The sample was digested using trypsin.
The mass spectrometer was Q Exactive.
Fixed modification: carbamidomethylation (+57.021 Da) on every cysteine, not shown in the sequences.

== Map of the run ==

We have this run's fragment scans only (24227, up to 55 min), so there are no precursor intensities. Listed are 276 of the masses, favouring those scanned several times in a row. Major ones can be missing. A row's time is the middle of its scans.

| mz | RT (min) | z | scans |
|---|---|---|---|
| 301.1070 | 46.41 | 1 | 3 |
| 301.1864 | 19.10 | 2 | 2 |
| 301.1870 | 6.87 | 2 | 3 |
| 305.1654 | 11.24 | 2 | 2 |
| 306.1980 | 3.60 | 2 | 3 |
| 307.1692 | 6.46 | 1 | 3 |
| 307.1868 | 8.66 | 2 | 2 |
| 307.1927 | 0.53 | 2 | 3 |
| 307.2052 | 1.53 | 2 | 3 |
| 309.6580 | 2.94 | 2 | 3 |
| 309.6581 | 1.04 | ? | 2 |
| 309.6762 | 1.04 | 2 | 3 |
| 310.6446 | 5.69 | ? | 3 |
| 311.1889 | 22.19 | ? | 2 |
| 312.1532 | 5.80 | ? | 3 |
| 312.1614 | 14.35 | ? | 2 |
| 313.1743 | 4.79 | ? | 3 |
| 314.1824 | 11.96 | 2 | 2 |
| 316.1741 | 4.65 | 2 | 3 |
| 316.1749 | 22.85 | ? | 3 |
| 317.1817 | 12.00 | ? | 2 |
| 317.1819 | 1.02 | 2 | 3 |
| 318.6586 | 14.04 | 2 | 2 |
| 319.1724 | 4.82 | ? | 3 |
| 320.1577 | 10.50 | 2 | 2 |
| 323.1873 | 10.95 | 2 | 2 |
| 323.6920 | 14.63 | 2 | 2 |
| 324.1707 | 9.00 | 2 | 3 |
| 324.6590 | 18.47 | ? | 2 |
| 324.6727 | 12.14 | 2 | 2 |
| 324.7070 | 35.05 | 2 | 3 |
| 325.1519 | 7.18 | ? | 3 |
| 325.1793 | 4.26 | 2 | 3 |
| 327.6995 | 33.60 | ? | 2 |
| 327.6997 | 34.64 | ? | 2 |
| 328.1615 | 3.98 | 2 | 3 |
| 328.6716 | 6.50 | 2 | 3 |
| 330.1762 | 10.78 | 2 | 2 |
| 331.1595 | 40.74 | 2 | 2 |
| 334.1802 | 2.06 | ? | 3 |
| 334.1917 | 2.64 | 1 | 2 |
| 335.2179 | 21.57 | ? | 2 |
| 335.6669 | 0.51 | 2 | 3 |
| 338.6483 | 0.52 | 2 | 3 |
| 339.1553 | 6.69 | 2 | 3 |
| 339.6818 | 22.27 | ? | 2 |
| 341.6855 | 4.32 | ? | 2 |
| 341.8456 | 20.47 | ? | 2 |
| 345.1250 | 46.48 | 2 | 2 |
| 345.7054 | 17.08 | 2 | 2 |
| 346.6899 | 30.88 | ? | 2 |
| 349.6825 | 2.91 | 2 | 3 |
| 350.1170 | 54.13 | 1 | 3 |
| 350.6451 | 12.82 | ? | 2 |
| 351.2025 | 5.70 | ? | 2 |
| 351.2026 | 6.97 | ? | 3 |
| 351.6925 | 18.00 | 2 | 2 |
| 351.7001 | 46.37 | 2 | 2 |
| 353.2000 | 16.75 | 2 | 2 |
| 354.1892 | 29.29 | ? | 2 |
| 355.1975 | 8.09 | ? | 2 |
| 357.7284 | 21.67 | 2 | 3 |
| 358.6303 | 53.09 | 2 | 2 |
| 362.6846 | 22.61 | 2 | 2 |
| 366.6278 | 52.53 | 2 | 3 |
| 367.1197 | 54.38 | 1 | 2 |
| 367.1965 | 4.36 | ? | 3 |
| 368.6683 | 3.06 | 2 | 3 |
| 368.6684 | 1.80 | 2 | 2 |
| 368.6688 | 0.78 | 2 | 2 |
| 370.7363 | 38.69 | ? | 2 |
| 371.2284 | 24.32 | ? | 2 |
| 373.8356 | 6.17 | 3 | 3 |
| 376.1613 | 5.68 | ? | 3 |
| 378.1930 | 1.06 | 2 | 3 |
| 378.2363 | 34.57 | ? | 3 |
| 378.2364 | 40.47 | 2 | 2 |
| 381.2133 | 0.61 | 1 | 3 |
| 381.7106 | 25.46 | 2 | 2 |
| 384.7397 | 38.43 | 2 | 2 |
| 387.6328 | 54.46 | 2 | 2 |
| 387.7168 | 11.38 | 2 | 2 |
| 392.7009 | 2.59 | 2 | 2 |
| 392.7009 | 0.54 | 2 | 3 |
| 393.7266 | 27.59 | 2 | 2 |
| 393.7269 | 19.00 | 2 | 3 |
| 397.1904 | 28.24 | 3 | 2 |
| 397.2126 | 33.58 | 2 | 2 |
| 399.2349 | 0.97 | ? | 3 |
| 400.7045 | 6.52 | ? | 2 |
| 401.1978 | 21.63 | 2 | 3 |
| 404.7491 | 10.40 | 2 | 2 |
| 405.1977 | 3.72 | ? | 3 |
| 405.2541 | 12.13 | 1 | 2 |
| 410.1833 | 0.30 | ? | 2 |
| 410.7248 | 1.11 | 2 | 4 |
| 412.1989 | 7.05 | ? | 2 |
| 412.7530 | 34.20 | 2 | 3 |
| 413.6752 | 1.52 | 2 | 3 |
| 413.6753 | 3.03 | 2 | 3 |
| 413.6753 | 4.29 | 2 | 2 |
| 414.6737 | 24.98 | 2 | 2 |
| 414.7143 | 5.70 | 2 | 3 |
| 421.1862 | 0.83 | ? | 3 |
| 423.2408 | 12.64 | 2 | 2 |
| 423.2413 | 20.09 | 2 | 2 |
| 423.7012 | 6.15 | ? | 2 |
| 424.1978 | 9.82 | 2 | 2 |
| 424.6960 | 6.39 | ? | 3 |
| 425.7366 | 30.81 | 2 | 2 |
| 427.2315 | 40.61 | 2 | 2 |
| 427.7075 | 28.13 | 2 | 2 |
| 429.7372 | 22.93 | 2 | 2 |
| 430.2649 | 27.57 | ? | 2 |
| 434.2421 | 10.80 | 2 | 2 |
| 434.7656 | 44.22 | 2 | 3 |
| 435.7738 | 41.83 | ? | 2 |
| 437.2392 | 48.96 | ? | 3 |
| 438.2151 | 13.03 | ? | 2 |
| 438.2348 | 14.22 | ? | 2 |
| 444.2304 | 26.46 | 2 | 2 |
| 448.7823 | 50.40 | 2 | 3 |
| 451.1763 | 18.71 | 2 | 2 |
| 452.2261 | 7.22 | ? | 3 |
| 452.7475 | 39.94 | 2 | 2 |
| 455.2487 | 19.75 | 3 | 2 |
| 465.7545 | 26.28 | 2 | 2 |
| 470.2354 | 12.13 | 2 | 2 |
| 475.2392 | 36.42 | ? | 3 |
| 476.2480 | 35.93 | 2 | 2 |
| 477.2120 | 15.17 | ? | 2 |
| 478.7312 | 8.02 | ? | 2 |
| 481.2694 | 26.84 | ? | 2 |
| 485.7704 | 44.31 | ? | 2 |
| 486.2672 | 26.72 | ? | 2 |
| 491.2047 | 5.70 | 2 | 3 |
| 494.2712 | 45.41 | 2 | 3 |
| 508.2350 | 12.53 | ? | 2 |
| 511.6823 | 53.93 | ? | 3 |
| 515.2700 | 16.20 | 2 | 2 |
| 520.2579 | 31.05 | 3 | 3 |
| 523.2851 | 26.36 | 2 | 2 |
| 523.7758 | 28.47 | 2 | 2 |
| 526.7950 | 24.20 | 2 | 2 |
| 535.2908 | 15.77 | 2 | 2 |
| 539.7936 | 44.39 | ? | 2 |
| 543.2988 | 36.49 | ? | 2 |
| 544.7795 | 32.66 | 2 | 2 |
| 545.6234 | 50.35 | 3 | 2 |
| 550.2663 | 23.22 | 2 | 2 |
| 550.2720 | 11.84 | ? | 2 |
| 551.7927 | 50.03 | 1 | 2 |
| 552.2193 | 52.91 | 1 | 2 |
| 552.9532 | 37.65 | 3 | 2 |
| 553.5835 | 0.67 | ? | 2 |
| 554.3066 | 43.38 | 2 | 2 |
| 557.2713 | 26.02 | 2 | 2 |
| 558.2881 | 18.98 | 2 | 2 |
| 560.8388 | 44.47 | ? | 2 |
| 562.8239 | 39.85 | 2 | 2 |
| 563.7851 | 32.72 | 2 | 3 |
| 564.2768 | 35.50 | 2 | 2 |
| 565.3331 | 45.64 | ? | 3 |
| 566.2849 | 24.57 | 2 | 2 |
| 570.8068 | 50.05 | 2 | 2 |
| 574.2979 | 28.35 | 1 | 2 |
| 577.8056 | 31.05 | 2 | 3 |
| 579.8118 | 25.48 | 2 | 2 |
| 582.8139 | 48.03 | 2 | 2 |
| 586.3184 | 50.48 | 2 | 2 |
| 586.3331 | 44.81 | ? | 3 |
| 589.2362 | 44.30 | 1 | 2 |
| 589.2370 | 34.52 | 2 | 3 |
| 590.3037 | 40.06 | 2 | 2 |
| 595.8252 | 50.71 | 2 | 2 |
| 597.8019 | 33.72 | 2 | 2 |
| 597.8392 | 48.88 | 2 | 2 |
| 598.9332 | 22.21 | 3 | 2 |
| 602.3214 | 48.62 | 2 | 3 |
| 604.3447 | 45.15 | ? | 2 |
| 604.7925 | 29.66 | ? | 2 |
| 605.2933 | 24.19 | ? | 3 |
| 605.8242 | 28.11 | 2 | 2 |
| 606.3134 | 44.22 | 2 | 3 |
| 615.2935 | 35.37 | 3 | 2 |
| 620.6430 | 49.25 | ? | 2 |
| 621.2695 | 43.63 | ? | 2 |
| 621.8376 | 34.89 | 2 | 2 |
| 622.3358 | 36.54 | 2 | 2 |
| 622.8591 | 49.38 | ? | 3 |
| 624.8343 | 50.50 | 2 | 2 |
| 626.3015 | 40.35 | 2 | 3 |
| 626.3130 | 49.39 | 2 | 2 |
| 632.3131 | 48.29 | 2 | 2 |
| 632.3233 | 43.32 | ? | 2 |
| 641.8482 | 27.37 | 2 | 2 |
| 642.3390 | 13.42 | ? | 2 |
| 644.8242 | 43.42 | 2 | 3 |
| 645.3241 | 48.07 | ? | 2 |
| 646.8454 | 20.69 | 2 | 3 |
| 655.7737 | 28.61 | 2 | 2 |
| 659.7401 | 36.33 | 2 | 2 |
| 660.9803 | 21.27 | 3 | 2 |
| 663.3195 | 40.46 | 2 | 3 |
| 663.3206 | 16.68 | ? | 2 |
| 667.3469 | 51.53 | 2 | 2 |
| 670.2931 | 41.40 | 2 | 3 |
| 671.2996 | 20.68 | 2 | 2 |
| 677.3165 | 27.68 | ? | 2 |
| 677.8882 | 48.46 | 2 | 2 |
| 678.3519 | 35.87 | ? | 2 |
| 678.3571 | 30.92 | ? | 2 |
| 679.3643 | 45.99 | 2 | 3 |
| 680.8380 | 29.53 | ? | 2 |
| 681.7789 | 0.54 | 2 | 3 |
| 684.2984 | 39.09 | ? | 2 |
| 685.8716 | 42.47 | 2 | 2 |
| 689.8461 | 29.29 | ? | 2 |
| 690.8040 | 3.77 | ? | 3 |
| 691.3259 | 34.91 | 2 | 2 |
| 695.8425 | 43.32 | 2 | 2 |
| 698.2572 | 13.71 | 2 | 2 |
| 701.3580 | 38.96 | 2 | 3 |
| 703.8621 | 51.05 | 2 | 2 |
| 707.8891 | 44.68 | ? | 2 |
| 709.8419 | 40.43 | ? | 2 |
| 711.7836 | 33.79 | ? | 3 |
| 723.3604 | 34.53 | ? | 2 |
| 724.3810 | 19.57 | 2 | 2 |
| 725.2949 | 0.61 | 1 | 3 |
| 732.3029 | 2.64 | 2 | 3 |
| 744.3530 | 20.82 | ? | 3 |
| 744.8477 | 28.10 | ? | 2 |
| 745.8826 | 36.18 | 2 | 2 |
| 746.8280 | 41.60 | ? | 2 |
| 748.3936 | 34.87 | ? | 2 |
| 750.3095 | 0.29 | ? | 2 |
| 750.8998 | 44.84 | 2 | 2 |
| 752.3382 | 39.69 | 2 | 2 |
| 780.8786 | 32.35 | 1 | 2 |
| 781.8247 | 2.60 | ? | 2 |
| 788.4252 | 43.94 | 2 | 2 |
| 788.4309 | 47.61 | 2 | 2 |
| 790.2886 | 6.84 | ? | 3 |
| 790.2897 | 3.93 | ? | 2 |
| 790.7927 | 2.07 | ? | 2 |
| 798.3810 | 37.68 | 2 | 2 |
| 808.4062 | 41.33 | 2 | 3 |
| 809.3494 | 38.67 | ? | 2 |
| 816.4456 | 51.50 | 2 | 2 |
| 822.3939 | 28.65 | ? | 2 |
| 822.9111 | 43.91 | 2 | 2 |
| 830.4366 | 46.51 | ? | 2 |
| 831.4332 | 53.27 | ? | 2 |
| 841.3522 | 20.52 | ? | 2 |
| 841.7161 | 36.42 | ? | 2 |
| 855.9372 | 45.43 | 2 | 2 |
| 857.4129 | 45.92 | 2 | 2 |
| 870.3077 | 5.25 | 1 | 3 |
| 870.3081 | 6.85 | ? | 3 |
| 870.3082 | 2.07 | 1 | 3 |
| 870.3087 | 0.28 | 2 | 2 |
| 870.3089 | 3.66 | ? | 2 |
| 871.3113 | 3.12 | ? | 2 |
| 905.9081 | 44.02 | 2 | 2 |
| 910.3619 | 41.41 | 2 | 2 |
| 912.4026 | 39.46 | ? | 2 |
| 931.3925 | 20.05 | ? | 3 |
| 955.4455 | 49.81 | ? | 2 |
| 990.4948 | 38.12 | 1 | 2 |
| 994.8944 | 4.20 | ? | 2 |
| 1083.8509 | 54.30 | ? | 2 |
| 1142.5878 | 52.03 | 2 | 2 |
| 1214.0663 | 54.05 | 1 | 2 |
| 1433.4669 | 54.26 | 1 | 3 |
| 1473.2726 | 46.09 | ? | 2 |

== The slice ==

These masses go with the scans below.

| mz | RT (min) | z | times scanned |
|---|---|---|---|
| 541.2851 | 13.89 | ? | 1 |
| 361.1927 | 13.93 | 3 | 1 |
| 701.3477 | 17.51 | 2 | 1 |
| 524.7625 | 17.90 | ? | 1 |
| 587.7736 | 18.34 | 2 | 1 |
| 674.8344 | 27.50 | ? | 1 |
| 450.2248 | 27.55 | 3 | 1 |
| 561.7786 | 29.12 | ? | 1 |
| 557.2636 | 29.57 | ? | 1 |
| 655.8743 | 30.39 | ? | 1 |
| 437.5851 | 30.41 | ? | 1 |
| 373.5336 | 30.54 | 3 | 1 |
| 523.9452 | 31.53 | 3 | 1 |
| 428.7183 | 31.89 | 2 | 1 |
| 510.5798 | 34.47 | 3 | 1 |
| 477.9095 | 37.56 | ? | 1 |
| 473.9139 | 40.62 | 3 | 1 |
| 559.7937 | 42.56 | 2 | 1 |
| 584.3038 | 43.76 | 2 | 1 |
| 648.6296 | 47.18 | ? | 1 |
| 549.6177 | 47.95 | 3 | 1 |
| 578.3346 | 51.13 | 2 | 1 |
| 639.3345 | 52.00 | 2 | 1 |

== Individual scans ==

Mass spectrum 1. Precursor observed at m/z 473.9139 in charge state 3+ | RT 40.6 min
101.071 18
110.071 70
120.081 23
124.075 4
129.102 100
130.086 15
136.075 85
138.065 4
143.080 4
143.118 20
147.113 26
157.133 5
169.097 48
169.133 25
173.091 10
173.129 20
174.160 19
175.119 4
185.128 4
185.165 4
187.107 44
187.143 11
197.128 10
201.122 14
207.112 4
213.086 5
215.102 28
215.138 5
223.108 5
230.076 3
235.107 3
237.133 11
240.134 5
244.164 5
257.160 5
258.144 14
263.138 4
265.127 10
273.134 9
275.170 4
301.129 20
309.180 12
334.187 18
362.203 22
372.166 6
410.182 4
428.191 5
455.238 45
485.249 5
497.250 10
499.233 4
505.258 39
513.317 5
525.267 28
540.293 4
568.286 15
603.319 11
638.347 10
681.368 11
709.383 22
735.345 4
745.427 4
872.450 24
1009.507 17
Annotated peaks: 147.113 y1 +K | 275.170 y2 +Q | 362.203 y3 +S | 525.267 y4 +Y | 263.138 y4(2+) | 638.347 y5 +I | 709.383 y6 +A | 872.450 y7 +Y | 1009.507 y8 +H | 505.258 y8(2+) | 603.319 y10(2+) +PV | 215.102 b2 +VD | 129.102 y1-18 | 130.086 y1-17 | 257.160 y2-18 | 258.144 y2-17 | 173.091 y3-17(2+) | 187.107 a2 | 157.133 internal AI-28 | 169.133 internal PV-28 | 185.128 internal AI | 197.128 internal PV | 207.112 internal YA-28 | 213.086 internal DP | 235.107 internal YA | 237.133 internal VH | 273.134 internal HY-28 | 301.129 internal HY | 334.187 internal PVH | 372.166 internal HYA | 485.249 internal HYAI | 497.250 internal PVHY | 568.286 internal PVHYA | 681.368 internal PVHYAI | 101.071 imm. Q | 110.071 imm. H | 136.075 imm. Y
Peptide matches: {"VDPVHYAIYSQK": 0.99}

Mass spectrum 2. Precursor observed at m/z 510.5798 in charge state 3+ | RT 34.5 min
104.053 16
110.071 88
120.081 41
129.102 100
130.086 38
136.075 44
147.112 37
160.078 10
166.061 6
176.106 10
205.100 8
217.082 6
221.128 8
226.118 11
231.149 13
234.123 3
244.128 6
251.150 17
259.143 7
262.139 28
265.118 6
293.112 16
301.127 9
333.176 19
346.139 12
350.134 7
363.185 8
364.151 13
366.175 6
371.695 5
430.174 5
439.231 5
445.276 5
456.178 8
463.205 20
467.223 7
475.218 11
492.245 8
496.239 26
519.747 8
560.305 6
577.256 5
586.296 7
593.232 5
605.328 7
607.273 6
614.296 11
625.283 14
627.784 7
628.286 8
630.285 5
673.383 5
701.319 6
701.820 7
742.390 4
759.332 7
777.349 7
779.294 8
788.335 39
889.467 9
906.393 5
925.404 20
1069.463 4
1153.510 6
Annotated peaks: 147.112 y1 +K | 262.139 y2 +D | 333.176 y3 +A | 496.239 y4 +Y | 625.283 y5 +E | 925.404 y7 +HY | 463.205 y7(2+) | 519.747 y8(2+) +L | 1153.510 y9 +D | 577.256 y9(2+) | 627.784 y10(2+) +T | 701.319 y11(2+) +F | 492.245 b4 | 605.328 b5 +L | 742.390 b6 +H | 371.695 b6(2+) | 129.102 y1-18 | 130.086 y1-17 | 244.128 y2-18 | 607.273 y5-18 | 259.143 b2-17 | 475.218 b4-17 | 363.185 b6-17(2+) | 217.082 internal TD | 251.150 internal LH | 265.118 internal YE-28 | 293.112 internal YE | 301.127 internal HY | 346.139 internal FTD-18 | 350.134 internal YAD | 364.151 internal FTD | 366.175 internal DLH | 430.174 internal HYE | 456.178 internal YEY | 467.223 internal TDLH | 593.232 internal HYEY | 110.071 imm. H | 120.081 imm. F | 136.075 imm. Y | 628.286 y10(2+)+i | 701.820 y11(2+)+i
Peptide matches: {"KFTDLHYEYADK": 0.99}

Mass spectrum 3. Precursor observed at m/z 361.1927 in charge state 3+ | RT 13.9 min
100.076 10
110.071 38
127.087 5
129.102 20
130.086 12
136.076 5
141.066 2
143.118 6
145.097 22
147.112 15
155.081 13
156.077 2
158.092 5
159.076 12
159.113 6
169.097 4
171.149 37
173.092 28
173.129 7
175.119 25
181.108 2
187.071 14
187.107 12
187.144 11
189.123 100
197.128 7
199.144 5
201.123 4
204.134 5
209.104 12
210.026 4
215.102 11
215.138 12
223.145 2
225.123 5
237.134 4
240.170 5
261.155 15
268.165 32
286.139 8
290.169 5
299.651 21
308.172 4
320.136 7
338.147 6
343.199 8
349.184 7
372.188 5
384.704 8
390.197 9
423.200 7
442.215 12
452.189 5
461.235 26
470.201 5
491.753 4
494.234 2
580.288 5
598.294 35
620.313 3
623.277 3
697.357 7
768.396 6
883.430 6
Annotated peaks: 147.112 y1 +K | 204.134 y2 +G | 261.155 y3 +G | 390.197 y4 +E | 461.235 y5 +A | 598.294 y6 +H | 299.651 y6(2+) | 697.357 y7 +V | 349.184 y7(2+) | 768.396 y8 +A | 384.704 y8(2+) | 883.430 y9 +D | 442.215 y9(2+) | 491.753 y10(2+) +V | 199.144 b2 +VV | 129.102 y1-18 | 130.086 y1-17 | 187.107 y2-17 | 372.188 y4-18 | 580.288 y6-18 | 171.149 a2 | 286.139 internal VDA | 308.172 internal AVH | 320.136 internal HAE-18 | 338.147 internal HAE | 423.200 internal DAVH | 110.071 imm. H
Peptide matches: {"VVDAVHAEGGK": 0.99}

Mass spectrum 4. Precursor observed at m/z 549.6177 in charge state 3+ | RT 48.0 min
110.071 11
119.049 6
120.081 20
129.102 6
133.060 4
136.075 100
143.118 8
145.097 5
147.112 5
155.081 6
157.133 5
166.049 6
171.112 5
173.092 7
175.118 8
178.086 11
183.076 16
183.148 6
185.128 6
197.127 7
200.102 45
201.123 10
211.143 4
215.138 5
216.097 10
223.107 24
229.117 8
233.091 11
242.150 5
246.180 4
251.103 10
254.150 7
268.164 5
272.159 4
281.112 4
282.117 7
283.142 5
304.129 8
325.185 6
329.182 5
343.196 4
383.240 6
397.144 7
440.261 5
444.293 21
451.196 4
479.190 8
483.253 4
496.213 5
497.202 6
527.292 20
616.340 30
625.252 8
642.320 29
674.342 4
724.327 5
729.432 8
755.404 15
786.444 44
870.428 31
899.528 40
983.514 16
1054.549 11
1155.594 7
Annotated peaks: 147.112 y1 +K | 246.180 y2 +V | 383.240 y3 +H | 440.261 y4 +G | 527.292 y5 +S | 642.320 y6 +D | 755.404 y7 +I | 870.428 y8 +D | 983.514 y9 +L | 1054.549 y10 +A | 1155.594 y11 +T | 251.103 b2 +YS | 129.102 y1-18 | 483.253 y9-18(2+) | 233.091 b2-18 | 304.129 b3-18 | 223.107 a2 | 143.118 internal GL-28 | 145.097 internal TA-28 | 155.081 internal TA-18 | 157.133 internal AL-28 | 171.112 internal GL | 173.092 internal TA | 185.128 internal AL | 197.127 internal LT-18 | 201.123 internal LD-28 | 215.138 internal LT | 216.097 internal SAG | 229.117 internal LD | 242.150 internal AGL | 254.150 internal GLT-18 | 272.159 internal GLT | 282.117 internal SGH | 329.182 internal SAGL | 343.196 internal AGLT | 397.144 internal DSGH | 110.071 imm. H | 136.075 imm. Y
Peptide matches: {"YSAGLTALDIDSGHVK": 0.99}
Apparently also in the isolation window: AQLGIGDGLVR [z=2] - 175.118 y1 | 200.102 b2 | 444.293 y4 | 616.340 y6 | 786.444 y8 | 899.528 y9

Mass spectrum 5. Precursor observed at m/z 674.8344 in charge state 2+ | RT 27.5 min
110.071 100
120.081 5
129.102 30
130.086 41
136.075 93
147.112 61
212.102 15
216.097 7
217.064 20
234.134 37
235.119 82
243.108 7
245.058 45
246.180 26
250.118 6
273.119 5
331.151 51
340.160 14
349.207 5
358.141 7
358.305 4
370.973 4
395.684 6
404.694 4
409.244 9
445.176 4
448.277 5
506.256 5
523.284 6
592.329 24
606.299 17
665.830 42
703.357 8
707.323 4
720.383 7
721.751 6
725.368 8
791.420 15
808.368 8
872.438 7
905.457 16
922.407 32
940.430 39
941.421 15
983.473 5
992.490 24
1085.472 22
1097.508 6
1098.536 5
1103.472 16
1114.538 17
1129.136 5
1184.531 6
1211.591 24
Annotated peaks: 147.112 y1 +K | 246.180 y2 +V | 409.244 y3 +Y | 523.284 y4 +N | 725.368 y6 +TT | 872.438 y7 +F | 1114.538 y9 +NQ | 1211.591 y10 +P | 606.299 y10(2+) | 235.119 b2 +HP | 940.430 b8 | 1103.472 b9 +Y | 129.102 y1-18 | 130.086 y1-17 | 506.256 y4-17 | 983.473 y8-17 | 1097.508 y9-17 | 331.151 b3-18 | 707.323 b6-18 | 808.368 b7-18 | 404.694 b7-18(2+) | 922.407 b8-18 | 1085.472 b9-18 | 1184.531 b10-18 | 665.830 prec-18(2+) | 212.102 internal PN | 216.097 internal TN | 243.108 internal NQ | 340.160 internal PNQ | 110.071 imm. H | 120.081 imm. F | 136.075 imm. Y
Peptide matches: {"HPNQFTTNYVK": 0.99}

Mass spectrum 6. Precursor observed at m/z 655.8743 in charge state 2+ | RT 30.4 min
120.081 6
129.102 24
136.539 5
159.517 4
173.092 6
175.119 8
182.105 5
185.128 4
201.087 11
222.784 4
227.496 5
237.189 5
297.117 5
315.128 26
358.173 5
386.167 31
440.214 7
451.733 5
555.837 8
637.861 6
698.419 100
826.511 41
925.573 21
Annotated peaks: 175.119 y1 +R | 698.419 y6 | 826.511 y7 +K | 925.573 y8 +V | 555.837 y10(2+) +NA | 201.087 b2 +AE | 315.128 b3 +N | 386.167 b4 +A | 358.173 y3-17 | 297.117 b3-18 | 173.092 a2 | 185.128 internal IA
Peptide matches: {"AENAVKPLIAER": 0.99}

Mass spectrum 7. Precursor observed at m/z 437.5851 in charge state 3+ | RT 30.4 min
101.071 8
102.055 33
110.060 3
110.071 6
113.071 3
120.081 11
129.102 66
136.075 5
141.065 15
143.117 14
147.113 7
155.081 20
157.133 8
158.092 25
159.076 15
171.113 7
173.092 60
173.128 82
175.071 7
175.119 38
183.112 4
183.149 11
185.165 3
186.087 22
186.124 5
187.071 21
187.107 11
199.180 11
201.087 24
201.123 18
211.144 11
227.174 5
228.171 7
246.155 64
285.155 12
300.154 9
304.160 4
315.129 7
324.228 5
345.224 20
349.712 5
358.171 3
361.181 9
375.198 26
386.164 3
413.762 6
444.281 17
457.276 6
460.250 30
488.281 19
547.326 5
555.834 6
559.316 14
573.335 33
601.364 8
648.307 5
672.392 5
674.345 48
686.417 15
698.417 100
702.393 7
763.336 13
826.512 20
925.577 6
The same neutral mass as scan 6, at another charge and at about the same time. The peaks in common include that scan's b2, b3, b4, y1, y6, y7, y8 and y10(2+).
Annotated peaks: 175.119 y1 +R | 304.160 y2 +E | 375.198 y3 +A | 488.281 y4 +I | 601.364 y5 +L | 698.417 y6 +P | 349.712 y6(2+) | 826.512 y7 +K | 413.762 y7(2+) | 925.577 y8 +V | 555.834 y10(2+) +NA | 201.087 b2 +AE | 315.129 b3 +N | 386.164 b4 +A | 158.092 y1-17 | 358.171 y3-17 | 547.326 y10-17(2+) | 173.092 a2 | 285.155 internal NAV | 324.228 internal PLI | 102.055 imm. E
Peptide matches: {"AENAVKPLIAER": 0.99}

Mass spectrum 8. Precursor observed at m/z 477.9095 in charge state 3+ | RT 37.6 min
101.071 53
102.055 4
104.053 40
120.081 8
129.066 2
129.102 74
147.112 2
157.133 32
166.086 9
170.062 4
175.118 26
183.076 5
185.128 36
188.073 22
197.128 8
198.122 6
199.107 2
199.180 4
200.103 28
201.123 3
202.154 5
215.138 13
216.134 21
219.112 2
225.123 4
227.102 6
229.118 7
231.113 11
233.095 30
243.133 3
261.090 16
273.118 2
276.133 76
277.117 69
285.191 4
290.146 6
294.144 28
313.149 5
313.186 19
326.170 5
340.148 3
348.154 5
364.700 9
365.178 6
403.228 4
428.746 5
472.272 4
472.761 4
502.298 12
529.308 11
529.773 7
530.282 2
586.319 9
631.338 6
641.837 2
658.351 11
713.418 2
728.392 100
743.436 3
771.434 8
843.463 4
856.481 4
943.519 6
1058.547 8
Annotated peaks: 175.118 y1 +R | 290.146 y2 +D | 403.228 y3 +L | 502.298 y4 +V | 631.338 y5 +E | 728.392 y6 +P | 364.700 y6(2+) | 856.481 y7 +K | 428.746 y7(2+) | 943.519 y8 +S | 1058.547 y9 +D | 529.773 y9(2+) | 586.319 y10(2+) +I | 261.090 b2 +ME | 273.118 y2-17 | 641.837 y11-18(2+) | 233.095 a2 | 313.186 internal SKP | 326.170 internal PEV | 102.055 imm. E | 104.053 imm. M
Peptide matches: {"MEIDSKPEVLDR": 0.99}

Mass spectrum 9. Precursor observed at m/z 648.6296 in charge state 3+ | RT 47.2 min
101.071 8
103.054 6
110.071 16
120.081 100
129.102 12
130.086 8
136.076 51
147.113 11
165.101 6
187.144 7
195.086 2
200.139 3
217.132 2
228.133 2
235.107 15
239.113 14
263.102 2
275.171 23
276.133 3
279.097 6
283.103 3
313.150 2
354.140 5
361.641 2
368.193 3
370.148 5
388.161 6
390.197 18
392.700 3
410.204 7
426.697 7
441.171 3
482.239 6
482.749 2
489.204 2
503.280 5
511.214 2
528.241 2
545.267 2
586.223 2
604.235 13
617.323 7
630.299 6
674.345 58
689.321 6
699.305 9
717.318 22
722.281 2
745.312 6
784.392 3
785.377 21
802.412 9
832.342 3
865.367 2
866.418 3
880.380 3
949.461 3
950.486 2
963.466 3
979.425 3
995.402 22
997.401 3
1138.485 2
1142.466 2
Annotated peaks: 147.113 y1 +K | 275.171 y3 +GA | 390.197 y4 +D | 503.280 y5 +I | 617.323 y6 +N | 674.345 y7 +G | 388.161 b3 +YSH | 489.204 b4 +T | 604.235 b5 +D | 717.318 b6 +L | 880.380 b7 +Y | 995.402 b8 +D | 1142.466 b9 +F | 129.102 y1-18 | 130.086 y1-17 | 200.139 y2-18 | 784.392 y8-18 | 785.377 y8-17 | 392.700 y8-18(2+) | 370.148 b3-18 | 586.223 b5-18 | 699.305 b6-18 | 689.321 a6 | 228.133 internal NI | 235.107 internal DF-28 | 239.113 internal HT | 263.102 internal DF | 276.133 internal FQ | 279.097 internal YD | 354.140 internal HTD | 441.171 internal SHTD | 101.071 imm. Q | 110.071 imm. H | 120.081 imm. F | 136.076 imm. Y
Peptide matches: {"YSHTDLYDFQGNIDGAK": 0.99}

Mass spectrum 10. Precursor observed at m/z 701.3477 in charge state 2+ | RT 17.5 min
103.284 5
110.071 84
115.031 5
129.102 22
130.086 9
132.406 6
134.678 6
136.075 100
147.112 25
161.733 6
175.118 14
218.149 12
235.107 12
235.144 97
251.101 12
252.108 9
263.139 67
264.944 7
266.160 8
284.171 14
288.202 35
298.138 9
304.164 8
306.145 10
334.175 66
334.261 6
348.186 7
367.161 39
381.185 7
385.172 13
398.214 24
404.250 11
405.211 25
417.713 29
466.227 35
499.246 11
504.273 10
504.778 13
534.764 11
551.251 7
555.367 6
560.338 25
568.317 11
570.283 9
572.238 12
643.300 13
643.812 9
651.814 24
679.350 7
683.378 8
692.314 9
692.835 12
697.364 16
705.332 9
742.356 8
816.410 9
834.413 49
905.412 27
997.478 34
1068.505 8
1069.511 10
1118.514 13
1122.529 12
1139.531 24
Annotated peaks: 147.112 y1 +K | 284.171 y2 +H | 398.214 y3 +N | 568.317 y5 +AV | 697.364 y6 +E | 834.413 y7 +H | 417.713 y7(2+) | 997.478 y8 +Y | 499.246 y8(2+) | 1068.505 y9 +A | 534.764 y9(2+) | 570.283 y10(2+) +A | 651.814 y11(2+) +Y | 263.139 b2 +VY | 334.175 b3 +A | 405.211 b4 +A | 705.332 b6 +YH | 905.412 b8 +EA | 1118.514 b10 +VN | 129.102 y1-18 | 130.086 y1-17 | 266.160 y2-18 | 381.185 y3-17 | 679.350 y6-18 | 816.410 y7-18 | 1122.529 y10-17 | 643.300 y11-17(2+) | 551.251 b10-17(2+) | 235.144 a2 | 692.835 prec-17(2+) | 235.107 internal YA | 252.108 internal NH | 306.145 internal YAA | 110.071 imm. H | 136.075 imm. Y | 1069.511 y9+i
Peptide matches: {"VYAAYHEAVNHK": 0.99}

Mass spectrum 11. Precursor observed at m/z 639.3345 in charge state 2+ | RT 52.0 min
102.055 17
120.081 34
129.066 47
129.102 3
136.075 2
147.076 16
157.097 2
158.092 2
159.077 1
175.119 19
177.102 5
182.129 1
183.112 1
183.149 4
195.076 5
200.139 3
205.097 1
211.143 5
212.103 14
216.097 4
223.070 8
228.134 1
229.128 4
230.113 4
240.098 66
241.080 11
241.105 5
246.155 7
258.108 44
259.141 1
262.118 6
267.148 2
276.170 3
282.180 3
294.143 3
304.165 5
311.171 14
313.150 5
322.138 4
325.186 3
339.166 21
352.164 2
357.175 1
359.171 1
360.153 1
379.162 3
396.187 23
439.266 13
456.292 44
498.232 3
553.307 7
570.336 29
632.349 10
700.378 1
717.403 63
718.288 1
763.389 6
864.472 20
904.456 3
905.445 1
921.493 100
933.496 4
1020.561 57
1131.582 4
Annotated peaks: 175.119 y1 +R | 246.155 y2 +A | 456.292 y4 +PI | 570.336 y5 +N | 717.403 y6 +F | 864.472 y7 +F | 921.493 y8 +G | 1020.561 y9 +V | 258.108 b2 +EQ | 357.175 b3 +V | 158.092 y1-17 | 229.128 y2-17 | 439.266 y4-17 | 553.307 y5-17 | 700.378 y6-17 | 240.098 b2-18 | 241.080 b2-17 | 339.166 b3-18 | 396.187 b4-18 | 102.055 a1 | 230.113 a2 | 129.102 internal VG-28 | 157.097 internal VG | 177.102 internal GF-28 | 183.149 internal PI-28 | 200.139 internal QV-28 | 205.097 internal GF | 211.143 internal PI | 212.103 internal NP | 228.134 internal QV | 262.118 internal FN | 282.180 internal PIA | 304.165 internal VGF | 325.186 internal NPI | 352.164 internal GFF | 359.171 internal FNP | 120.081 imm. F
Peptide matches: {"EQVGFFNPIAR": 0.99}

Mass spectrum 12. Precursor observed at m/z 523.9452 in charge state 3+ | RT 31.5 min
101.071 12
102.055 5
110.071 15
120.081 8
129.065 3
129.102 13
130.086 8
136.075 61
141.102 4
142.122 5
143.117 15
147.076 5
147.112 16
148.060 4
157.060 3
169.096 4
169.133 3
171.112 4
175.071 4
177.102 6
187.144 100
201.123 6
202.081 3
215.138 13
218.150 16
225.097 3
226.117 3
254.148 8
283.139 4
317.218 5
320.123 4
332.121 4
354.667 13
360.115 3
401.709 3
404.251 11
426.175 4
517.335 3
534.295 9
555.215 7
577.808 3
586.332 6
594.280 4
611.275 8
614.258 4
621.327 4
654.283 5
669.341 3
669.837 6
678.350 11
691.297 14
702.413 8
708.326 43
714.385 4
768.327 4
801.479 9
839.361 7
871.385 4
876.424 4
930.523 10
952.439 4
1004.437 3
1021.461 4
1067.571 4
Annotated peaks: 147.112 y1 +K | 218.150 y2 +A | 317.218 y3 +V | 404.251 y4 +S | 517.335 y5 +L | 702.413 y7 +NA | 801.479 y8 +V | 930.523 y9 +E | 534.295 y10(2+) +H | 577.808 y11(2+) +S | 621.327 y12(2+) +S | 678.350 y13(2+) +N | 215.138 b2 +TL | 129.102 y1-18 | 130.086 y1-17 | 201.123 y2-17 | 669.341 y13-18(2+) | 669.837 y13-17(2+) | 187.144 a2 | 143.117 internal VA-28 | 147.076 internal SS-28 | 157.060 internal SS-18 | 171.112 internal VA | 175.071 internal SS | 202.081 internal NS | 225.097 internal SH | 426.175 internal NSSH | 102.055 imm. E | 110.071 imm. H
Peptide matches: {"TLNSSHEVNALSVAK": 0.99}

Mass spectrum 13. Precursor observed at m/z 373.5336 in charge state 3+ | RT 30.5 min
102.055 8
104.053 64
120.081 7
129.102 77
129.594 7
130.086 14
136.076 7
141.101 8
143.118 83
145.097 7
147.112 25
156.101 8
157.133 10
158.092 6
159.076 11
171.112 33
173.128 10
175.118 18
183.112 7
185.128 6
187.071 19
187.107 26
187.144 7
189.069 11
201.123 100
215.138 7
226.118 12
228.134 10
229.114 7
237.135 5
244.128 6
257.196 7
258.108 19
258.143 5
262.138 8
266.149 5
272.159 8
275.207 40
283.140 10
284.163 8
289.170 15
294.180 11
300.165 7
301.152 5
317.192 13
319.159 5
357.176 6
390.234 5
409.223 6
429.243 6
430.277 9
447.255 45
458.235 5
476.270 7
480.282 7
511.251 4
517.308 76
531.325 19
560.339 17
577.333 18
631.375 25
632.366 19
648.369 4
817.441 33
Annotated peaks: 147.112 y1 +K | 275.207 y2 +K | 390.234 y3 +D | 447.255 y4 +G | 560.339 y5 +I | 631.375 y6 +A | 817.441 y8 +GE | 409.223 y8(2+) | 189.069 b2 +MG | 129.102 y1-18 | 130.086 y1-17 | 257.196 y2-18 | 129.594 y2-17(2+) | 187.107 y3-17(2+) | 429.243 y4-18 | 272.159 y5-17(2+) | 228.134 internal GLG | 258.108 internal GEA | 301.152 internal GDK | 357.176 internal GLGE | 102.055 imm. E | 104.053 imm. M
Peptide matches: {"MGLGEAIGDKK": 0.99}

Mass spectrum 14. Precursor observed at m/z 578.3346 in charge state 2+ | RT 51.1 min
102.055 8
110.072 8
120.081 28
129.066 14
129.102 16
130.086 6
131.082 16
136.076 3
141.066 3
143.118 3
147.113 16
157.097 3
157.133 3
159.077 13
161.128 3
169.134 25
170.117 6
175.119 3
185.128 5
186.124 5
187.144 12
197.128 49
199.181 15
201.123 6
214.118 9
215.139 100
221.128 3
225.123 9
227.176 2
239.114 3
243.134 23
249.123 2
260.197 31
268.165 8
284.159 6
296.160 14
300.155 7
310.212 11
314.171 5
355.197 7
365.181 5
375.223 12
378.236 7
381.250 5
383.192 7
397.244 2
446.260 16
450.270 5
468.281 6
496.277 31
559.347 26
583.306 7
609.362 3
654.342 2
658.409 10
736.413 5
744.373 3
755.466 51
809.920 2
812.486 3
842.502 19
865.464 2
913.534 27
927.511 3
Annotated peaks: 147.113 y1 +K | 260.197 y2 +I | 375.223 y3 +D | 446.260 y4 +A | 559.347 y5 +L | 658.409 y6 +V | 755.466 y7 +P | 378.236 y7(2+) | 842.502 y8 +S | 913.534 y9 +A | 243.134 b2 +EI | 314.171 b3 +A | 129.102 y1-18 | 130.086 y1-17 | 225.123 b2-18 | 296.160 b3-18 | 383.192 b4-18 | 102.055 a1 | 215.139 a2 | 131.082 internal AS-28 | 141.066 internal AS-18 | 157.133 internal IA-28 | 159.077 internal AS | 169.134 internal PV-28 | 185.128 internal IA | 197.128 internal PV | 284.159 internal SPV | 300.155 internal LAD | 310.212 internal PVL | 355.197 internal ASPV | 381.250 internal PVLA | 397.244 internal SPVL | 496.277 internal PVLAD | 609.362 internal PVLADI
Peptide matches: {"EIASPVLADIK": 0.99}

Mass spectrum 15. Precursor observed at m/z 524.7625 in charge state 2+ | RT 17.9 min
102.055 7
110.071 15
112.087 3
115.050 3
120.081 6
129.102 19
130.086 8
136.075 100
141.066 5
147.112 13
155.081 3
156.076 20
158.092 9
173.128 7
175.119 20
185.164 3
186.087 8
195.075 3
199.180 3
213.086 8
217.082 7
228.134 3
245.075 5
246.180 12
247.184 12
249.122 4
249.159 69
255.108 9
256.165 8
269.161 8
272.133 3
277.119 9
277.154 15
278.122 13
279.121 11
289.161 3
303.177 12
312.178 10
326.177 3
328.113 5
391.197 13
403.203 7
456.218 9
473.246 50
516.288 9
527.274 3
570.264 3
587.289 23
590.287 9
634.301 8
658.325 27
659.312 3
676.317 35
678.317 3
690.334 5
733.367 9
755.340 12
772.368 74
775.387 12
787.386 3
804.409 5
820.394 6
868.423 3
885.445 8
Annotated peaks: 175.119 y1 +R | 289.161 y2 +N | 473.246 y4 +PS | 587.289 y5 +N | 658.325 y6 +A | 772.368 y7 +N | 885.445 y8 +L | 277.154 b2 +YL | 391.197 b3 +N | 158.092 y1-17 | 272.133 y2-17 | 456.218 y4-17 | 570.264 y5-17 | 755.340 y7-17 | 868.423 y8-17 | 249.159 a2 | 186.087 internal NA | 228.134 internal LN | 112.087 imm. R-17 | 136.075 imm. Y
Peptide matches: {"YLNANPSNR": 0.99}

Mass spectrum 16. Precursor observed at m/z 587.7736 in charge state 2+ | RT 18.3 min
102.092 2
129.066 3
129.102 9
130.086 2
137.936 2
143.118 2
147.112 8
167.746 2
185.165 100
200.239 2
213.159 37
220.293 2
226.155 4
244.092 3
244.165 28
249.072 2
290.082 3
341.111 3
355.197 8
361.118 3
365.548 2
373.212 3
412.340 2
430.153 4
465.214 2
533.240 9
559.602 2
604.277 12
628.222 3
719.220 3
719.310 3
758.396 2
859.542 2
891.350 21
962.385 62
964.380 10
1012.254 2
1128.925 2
Annotated peaks: 147.112 y1 +K | 244.165 y2 +P | 373.212 y3 +E | 533.240 y4 +C | 604.277 y5 +A | 719.310 y6 +D | 891.350 y8 +GD | 962.385 y9 +A | 213.159 b2 +LV | 129.102 y1-18 | 130.086 y1-17 | 226.155 y2-18 | 355.197 y3-18 | 185.165 a2 | 129.066 internal AG | 244.092 internal AGD | 290.082 internal CE | 361.118 internal ACE
Peptide matches: {"LVAGDDACEPK": 0.99}

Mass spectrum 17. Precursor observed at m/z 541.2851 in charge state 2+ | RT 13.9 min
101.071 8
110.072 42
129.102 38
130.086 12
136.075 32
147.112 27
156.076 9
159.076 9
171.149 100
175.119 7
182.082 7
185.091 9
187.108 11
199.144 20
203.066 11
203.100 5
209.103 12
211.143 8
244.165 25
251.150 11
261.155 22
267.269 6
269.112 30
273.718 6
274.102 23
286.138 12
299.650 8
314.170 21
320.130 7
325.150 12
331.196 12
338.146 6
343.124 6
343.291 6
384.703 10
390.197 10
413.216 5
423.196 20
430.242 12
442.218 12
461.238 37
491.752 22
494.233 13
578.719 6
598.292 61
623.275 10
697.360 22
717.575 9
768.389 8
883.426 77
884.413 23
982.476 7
Same neutral mass as scan 3, in a different charge state and at about the same time. Recurring here: scan 3's y6, y6(2+), y7, y8, y8(2+), y9, y9(2+) and y10(2+).
Annotated peaks: 147.112 y1 +K | 261.155 y3 +GG | 390.197 y4 +E | 461.238 y5 +A | 598.292 y6 +H | 299.650 y6(2+) | 697.360 y7 +V | 768.389 y8 +A | 384.703 y8(2+) | 883.426 y9 +D | 442.218 y9(2+) | 491.752 y10(2+) +V | 199.144 b2 +VV | 314.170 b3 +D | 129.102 y1-18 | 130.086 y1-17 | 187.108 y2-17 | 171.149 a2 | 209.103 internal HA | 286.138 internal VDA | 338.146 internal HAE | 423.196 internal DAVH | 110.072 imm. H
Peptide matches: {"VVDAVHAEGGK": 0.99}

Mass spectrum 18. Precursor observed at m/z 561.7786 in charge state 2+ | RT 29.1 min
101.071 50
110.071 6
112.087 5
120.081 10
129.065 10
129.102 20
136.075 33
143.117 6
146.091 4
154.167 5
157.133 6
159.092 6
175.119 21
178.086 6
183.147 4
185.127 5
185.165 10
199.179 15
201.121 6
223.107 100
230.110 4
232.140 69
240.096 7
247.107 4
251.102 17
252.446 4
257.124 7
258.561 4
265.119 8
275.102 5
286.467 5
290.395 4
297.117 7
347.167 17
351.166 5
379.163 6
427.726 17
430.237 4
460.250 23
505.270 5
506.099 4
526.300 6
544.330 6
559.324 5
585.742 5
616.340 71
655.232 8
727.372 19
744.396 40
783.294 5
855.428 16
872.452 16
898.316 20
Annotated peaks: 175.119 y1 +R | 232.140 y2 +G | 347.167 y3 +D | 460.250 y4 +L | 559.324 y5 +V | 616.340 y6 +G | 744.396 y7 +Q | 872.452 y8 +Q | 251.102 b2 +SY | 379.163 b3 +Q | 727.372 y7-17 | 855.428 y8-17 | 427.726 y8-18(2+) | 223.107 a2 | 351.166 a3 | 257.124 internal QQ | 101.071 imm. Q | 112.087 imm. R-17 | 136.075 imm. Y
Peptide matches: {"SYQQGVLDGR": 0.99}

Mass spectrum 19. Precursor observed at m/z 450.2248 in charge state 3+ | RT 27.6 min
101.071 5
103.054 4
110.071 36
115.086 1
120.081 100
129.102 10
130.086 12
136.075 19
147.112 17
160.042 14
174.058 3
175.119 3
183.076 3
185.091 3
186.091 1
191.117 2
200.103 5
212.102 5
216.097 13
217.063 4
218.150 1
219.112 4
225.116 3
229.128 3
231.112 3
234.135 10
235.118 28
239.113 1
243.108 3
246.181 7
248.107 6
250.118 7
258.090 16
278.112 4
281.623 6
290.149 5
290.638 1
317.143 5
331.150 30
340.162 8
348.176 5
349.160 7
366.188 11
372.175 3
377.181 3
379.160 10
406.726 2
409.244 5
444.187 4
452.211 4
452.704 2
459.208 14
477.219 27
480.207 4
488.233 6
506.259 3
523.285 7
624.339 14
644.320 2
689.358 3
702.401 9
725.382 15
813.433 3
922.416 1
The same neutral mass as scan 5, at another charge and at about the same time. Recurring here: that scan's b2, y1, y2, y3, y4 and y6.
Annotated peaks: 147.112 y1 +K | 246.181 y2 +V | 409.244 y3 +Y | 523.285 y4 +N | 624.339 y5 +T | 725.382 y6 +T | 235.118 b2 +HP | 349.160 b3 +N | 477.219 b4 +Q | 239.113 b4(2+) | 129.102 y1-18 | 130.086 y1-17 | 506.259 y4-17 | 331.150 b3-18 | 459.208 b4-18 | 922.416 b8-18 | 212.102 internal PN | 216.097 internal TN | 243.108 internal NQ | 250.118 internal NY-28 | 278.112 internal NY | 317.143 internal TTN | 340.162 internal PNQ | 377.181 internal QFT | 379.160 internal TNY | 480.207 internal TTNY | 101.071 imm. Q | 110.071 imm. H | 120.081 imm. F | 136.075 imm. Y
Peptide matches: {"HPNQFTTNYVK": 0.99}

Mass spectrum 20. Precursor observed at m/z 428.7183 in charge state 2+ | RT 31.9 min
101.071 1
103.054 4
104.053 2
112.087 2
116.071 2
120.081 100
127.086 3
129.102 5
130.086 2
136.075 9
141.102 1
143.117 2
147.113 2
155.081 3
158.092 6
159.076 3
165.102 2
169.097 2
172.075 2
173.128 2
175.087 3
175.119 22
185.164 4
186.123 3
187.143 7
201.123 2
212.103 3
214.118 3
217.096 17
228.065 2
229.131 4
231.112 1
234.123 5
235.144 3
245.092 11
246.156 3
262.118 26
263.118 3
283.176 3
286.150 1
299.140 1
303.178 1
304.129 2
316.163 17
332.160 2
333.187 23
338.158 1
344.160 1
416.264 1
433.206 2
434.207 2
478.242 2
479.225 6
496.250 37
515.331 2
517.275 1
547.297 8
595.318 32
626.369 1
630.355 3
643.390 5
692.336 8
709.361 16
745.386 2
Annotated peaks: 175.119 y1 +R | 246.156 y2 +A | 333.187 y3 +S | 496.250 y4 +Y | 595.318 y5 +V | 709.361 y6 +N | 262.118 b2 +FN | 158.092 y1-17 | 229.131 y2-17 | 316.163 y3-17 | 478.242 y4-18 | 479.225 y4-17 | 692.336 y6-17 | 245.092 b2-17 | 344.160 b3-17 | 234.123 a2 | 159.076 internal SA | 186.123 internal NV-28 | 214.118 internal NV | 112.087 imm. R-17 | 120.081 imm. F | 136.075 imm. Y
Peptide matches: {"FNVYSAR": 0.99}

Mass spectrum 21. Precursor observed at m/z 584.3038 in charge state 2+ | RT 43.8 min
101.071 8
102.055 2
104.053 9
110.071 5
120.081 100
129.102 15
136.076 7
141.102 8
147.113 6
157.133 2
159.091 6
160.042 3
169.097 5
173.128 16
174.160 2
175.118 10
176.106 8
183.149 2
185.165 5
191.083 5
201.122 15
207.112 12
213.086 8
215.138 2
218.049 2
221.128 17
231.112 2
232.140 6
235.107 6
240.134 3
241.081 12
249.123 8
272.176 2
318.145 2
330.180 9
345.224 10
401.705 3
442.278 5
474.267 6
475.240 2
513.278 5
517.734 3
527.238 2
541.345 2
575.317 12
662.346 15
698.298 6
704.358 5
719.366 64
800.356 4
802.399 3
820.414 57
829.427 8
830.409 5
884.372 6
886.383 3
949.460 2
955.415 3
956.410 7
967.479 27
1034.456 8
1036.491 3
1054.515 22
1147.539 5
Annotated peaks: 175.118 y1 +R | 232.140 y2 +G | 345.224 y3 +I | 474.267 y4 +E | 575.317 y5 +T | 662.346 y6 +S | 719.366 y7 +G | 820.414 y8 +T | 967.479 y9 +F | 1054.515 y10 +S | 201.122 b2 +LS | 802.399 y8-18 | 401.705 y8-18(2+) | 949.460 y9-18 | 475.240 y9-18(2+) | 330.180 b3-18 | 173.128 a2 | 207.112 internal SF-28 | 221.128 internal FT-28 | 231.112 internal FT-18 | 235.107 internal SF | 249.123 internal FT | 102.055 imm. E | 120.081 imm. F
Peptide matches: {"LSFTGSTEIGR": 0.99}

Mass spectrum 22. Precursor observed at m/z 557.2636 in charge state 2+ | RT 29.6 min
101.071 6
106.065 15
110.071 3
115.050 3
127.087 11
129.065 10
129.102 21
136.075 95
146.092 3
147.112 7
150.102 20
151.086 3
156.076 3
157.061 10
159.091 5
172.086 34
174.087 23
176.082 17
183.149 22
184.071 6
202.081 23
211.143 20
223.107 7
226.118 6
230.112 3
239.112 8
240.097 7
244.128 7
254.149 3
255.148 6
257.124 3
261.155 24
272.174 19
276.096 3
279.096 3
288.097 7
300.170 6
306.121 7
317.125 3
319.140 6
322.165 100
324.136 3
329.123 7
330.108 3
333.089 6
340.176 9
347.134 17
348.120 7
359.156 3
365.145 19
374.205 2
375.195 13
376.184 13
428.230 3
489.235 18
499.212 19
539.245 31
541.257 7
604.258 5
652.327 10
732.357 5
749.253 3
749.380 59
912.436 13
Annotated peaks: 147.112 y1 +K | 261.155 y2 +N | 376.184 y3 +D | 539.245 y4 +Y | 652.327 y5 +I | 749.380 y6 +P | 375.195 y6(2+) | 912.436 y7 +Y | 202.081 b2 +NS | 365.145 b3 +Y | 129.102 y1-18 | 244.128 y2-17 | 359.156 y3-17 | 732.357 y6-17 | 184.071 b2-18 | 347.134 b3-18 | 348.120 b3-17 | 174.087 a2 | 183.149 internal PI-28 | 211.143 internal PI | 279.096 internal YD | 374.205 internal YPI | 489.235 internal PIYD | 136.075 imm. Y
Peptide matches: {"NSYPIYDNK": 0.99}

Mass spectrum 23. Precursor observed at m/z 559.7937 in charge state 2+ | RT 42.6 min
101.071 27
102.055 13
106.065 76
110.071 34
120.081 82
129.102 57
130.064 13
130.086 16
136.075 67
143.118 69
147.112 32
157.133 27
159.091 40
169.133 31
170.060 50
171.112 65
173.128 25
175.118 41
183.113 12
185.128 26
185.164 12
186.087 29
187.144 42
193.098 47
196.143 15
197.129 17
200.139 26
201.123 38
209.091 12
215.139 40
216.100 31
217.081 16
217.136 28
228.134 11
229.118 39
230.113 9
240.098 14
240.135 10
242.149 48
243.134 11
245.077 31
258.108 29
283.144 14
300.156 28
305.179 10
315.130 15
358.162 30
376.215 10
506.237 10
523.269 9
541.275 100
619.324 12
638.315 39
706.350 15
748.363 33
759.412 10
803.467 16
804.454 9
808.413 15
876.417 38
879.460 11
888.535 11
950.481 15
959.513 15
Annotated peaks: -
Peptide matches: none found

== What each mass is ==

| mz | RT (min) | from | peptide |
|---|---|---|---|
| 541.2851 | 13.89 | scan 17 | VVDAVHAEGGK |
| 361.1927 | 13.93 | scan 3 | VVDAVHAEGGK |
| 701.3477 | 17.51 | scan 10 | VYAAYHEAVNHK |
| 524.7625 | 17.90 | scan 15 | YLNANPSNR |
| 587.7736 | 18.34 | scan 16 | LVAGDDACEPK |
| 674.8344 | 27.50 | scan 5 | HPNQFTTNYVK |
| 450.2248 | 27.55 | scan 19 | HPNQFTTNYVK |
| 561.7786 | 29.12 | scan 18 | SYQQGVLDGR |
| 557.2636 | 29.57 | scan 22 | NSYPIYDNK |
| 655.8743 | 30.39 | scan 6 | AENAVKPLIAER |
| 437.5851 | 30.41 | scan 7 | AENAVKPLIAER |
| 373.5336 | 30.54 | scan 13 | MGLGEAIGDKK |
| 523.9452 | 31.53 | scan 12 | TLNSSHEVNALSVAK |
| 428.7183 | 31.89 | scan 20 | FNVYSAR |
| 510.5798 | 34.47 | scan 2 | KFTDLHYEYADK |
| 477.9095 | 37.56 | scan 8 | MEIDSKPEVLDR |
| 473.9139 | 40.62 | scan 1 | VDPVHYAIYSQK |
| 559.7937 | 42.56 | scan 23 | unlabelled |
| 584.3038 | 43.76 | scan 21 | LSFTGSTEIGR |
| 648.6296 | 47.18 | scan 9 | YSHTDLYDFQGNIDGAK |
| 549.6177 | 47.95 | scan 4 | YSAGLTALDIDSGHVK |
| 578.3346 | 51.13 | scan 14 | EIASPVLADIK |
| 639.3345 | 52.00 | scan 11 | EQVGFFNPIAR |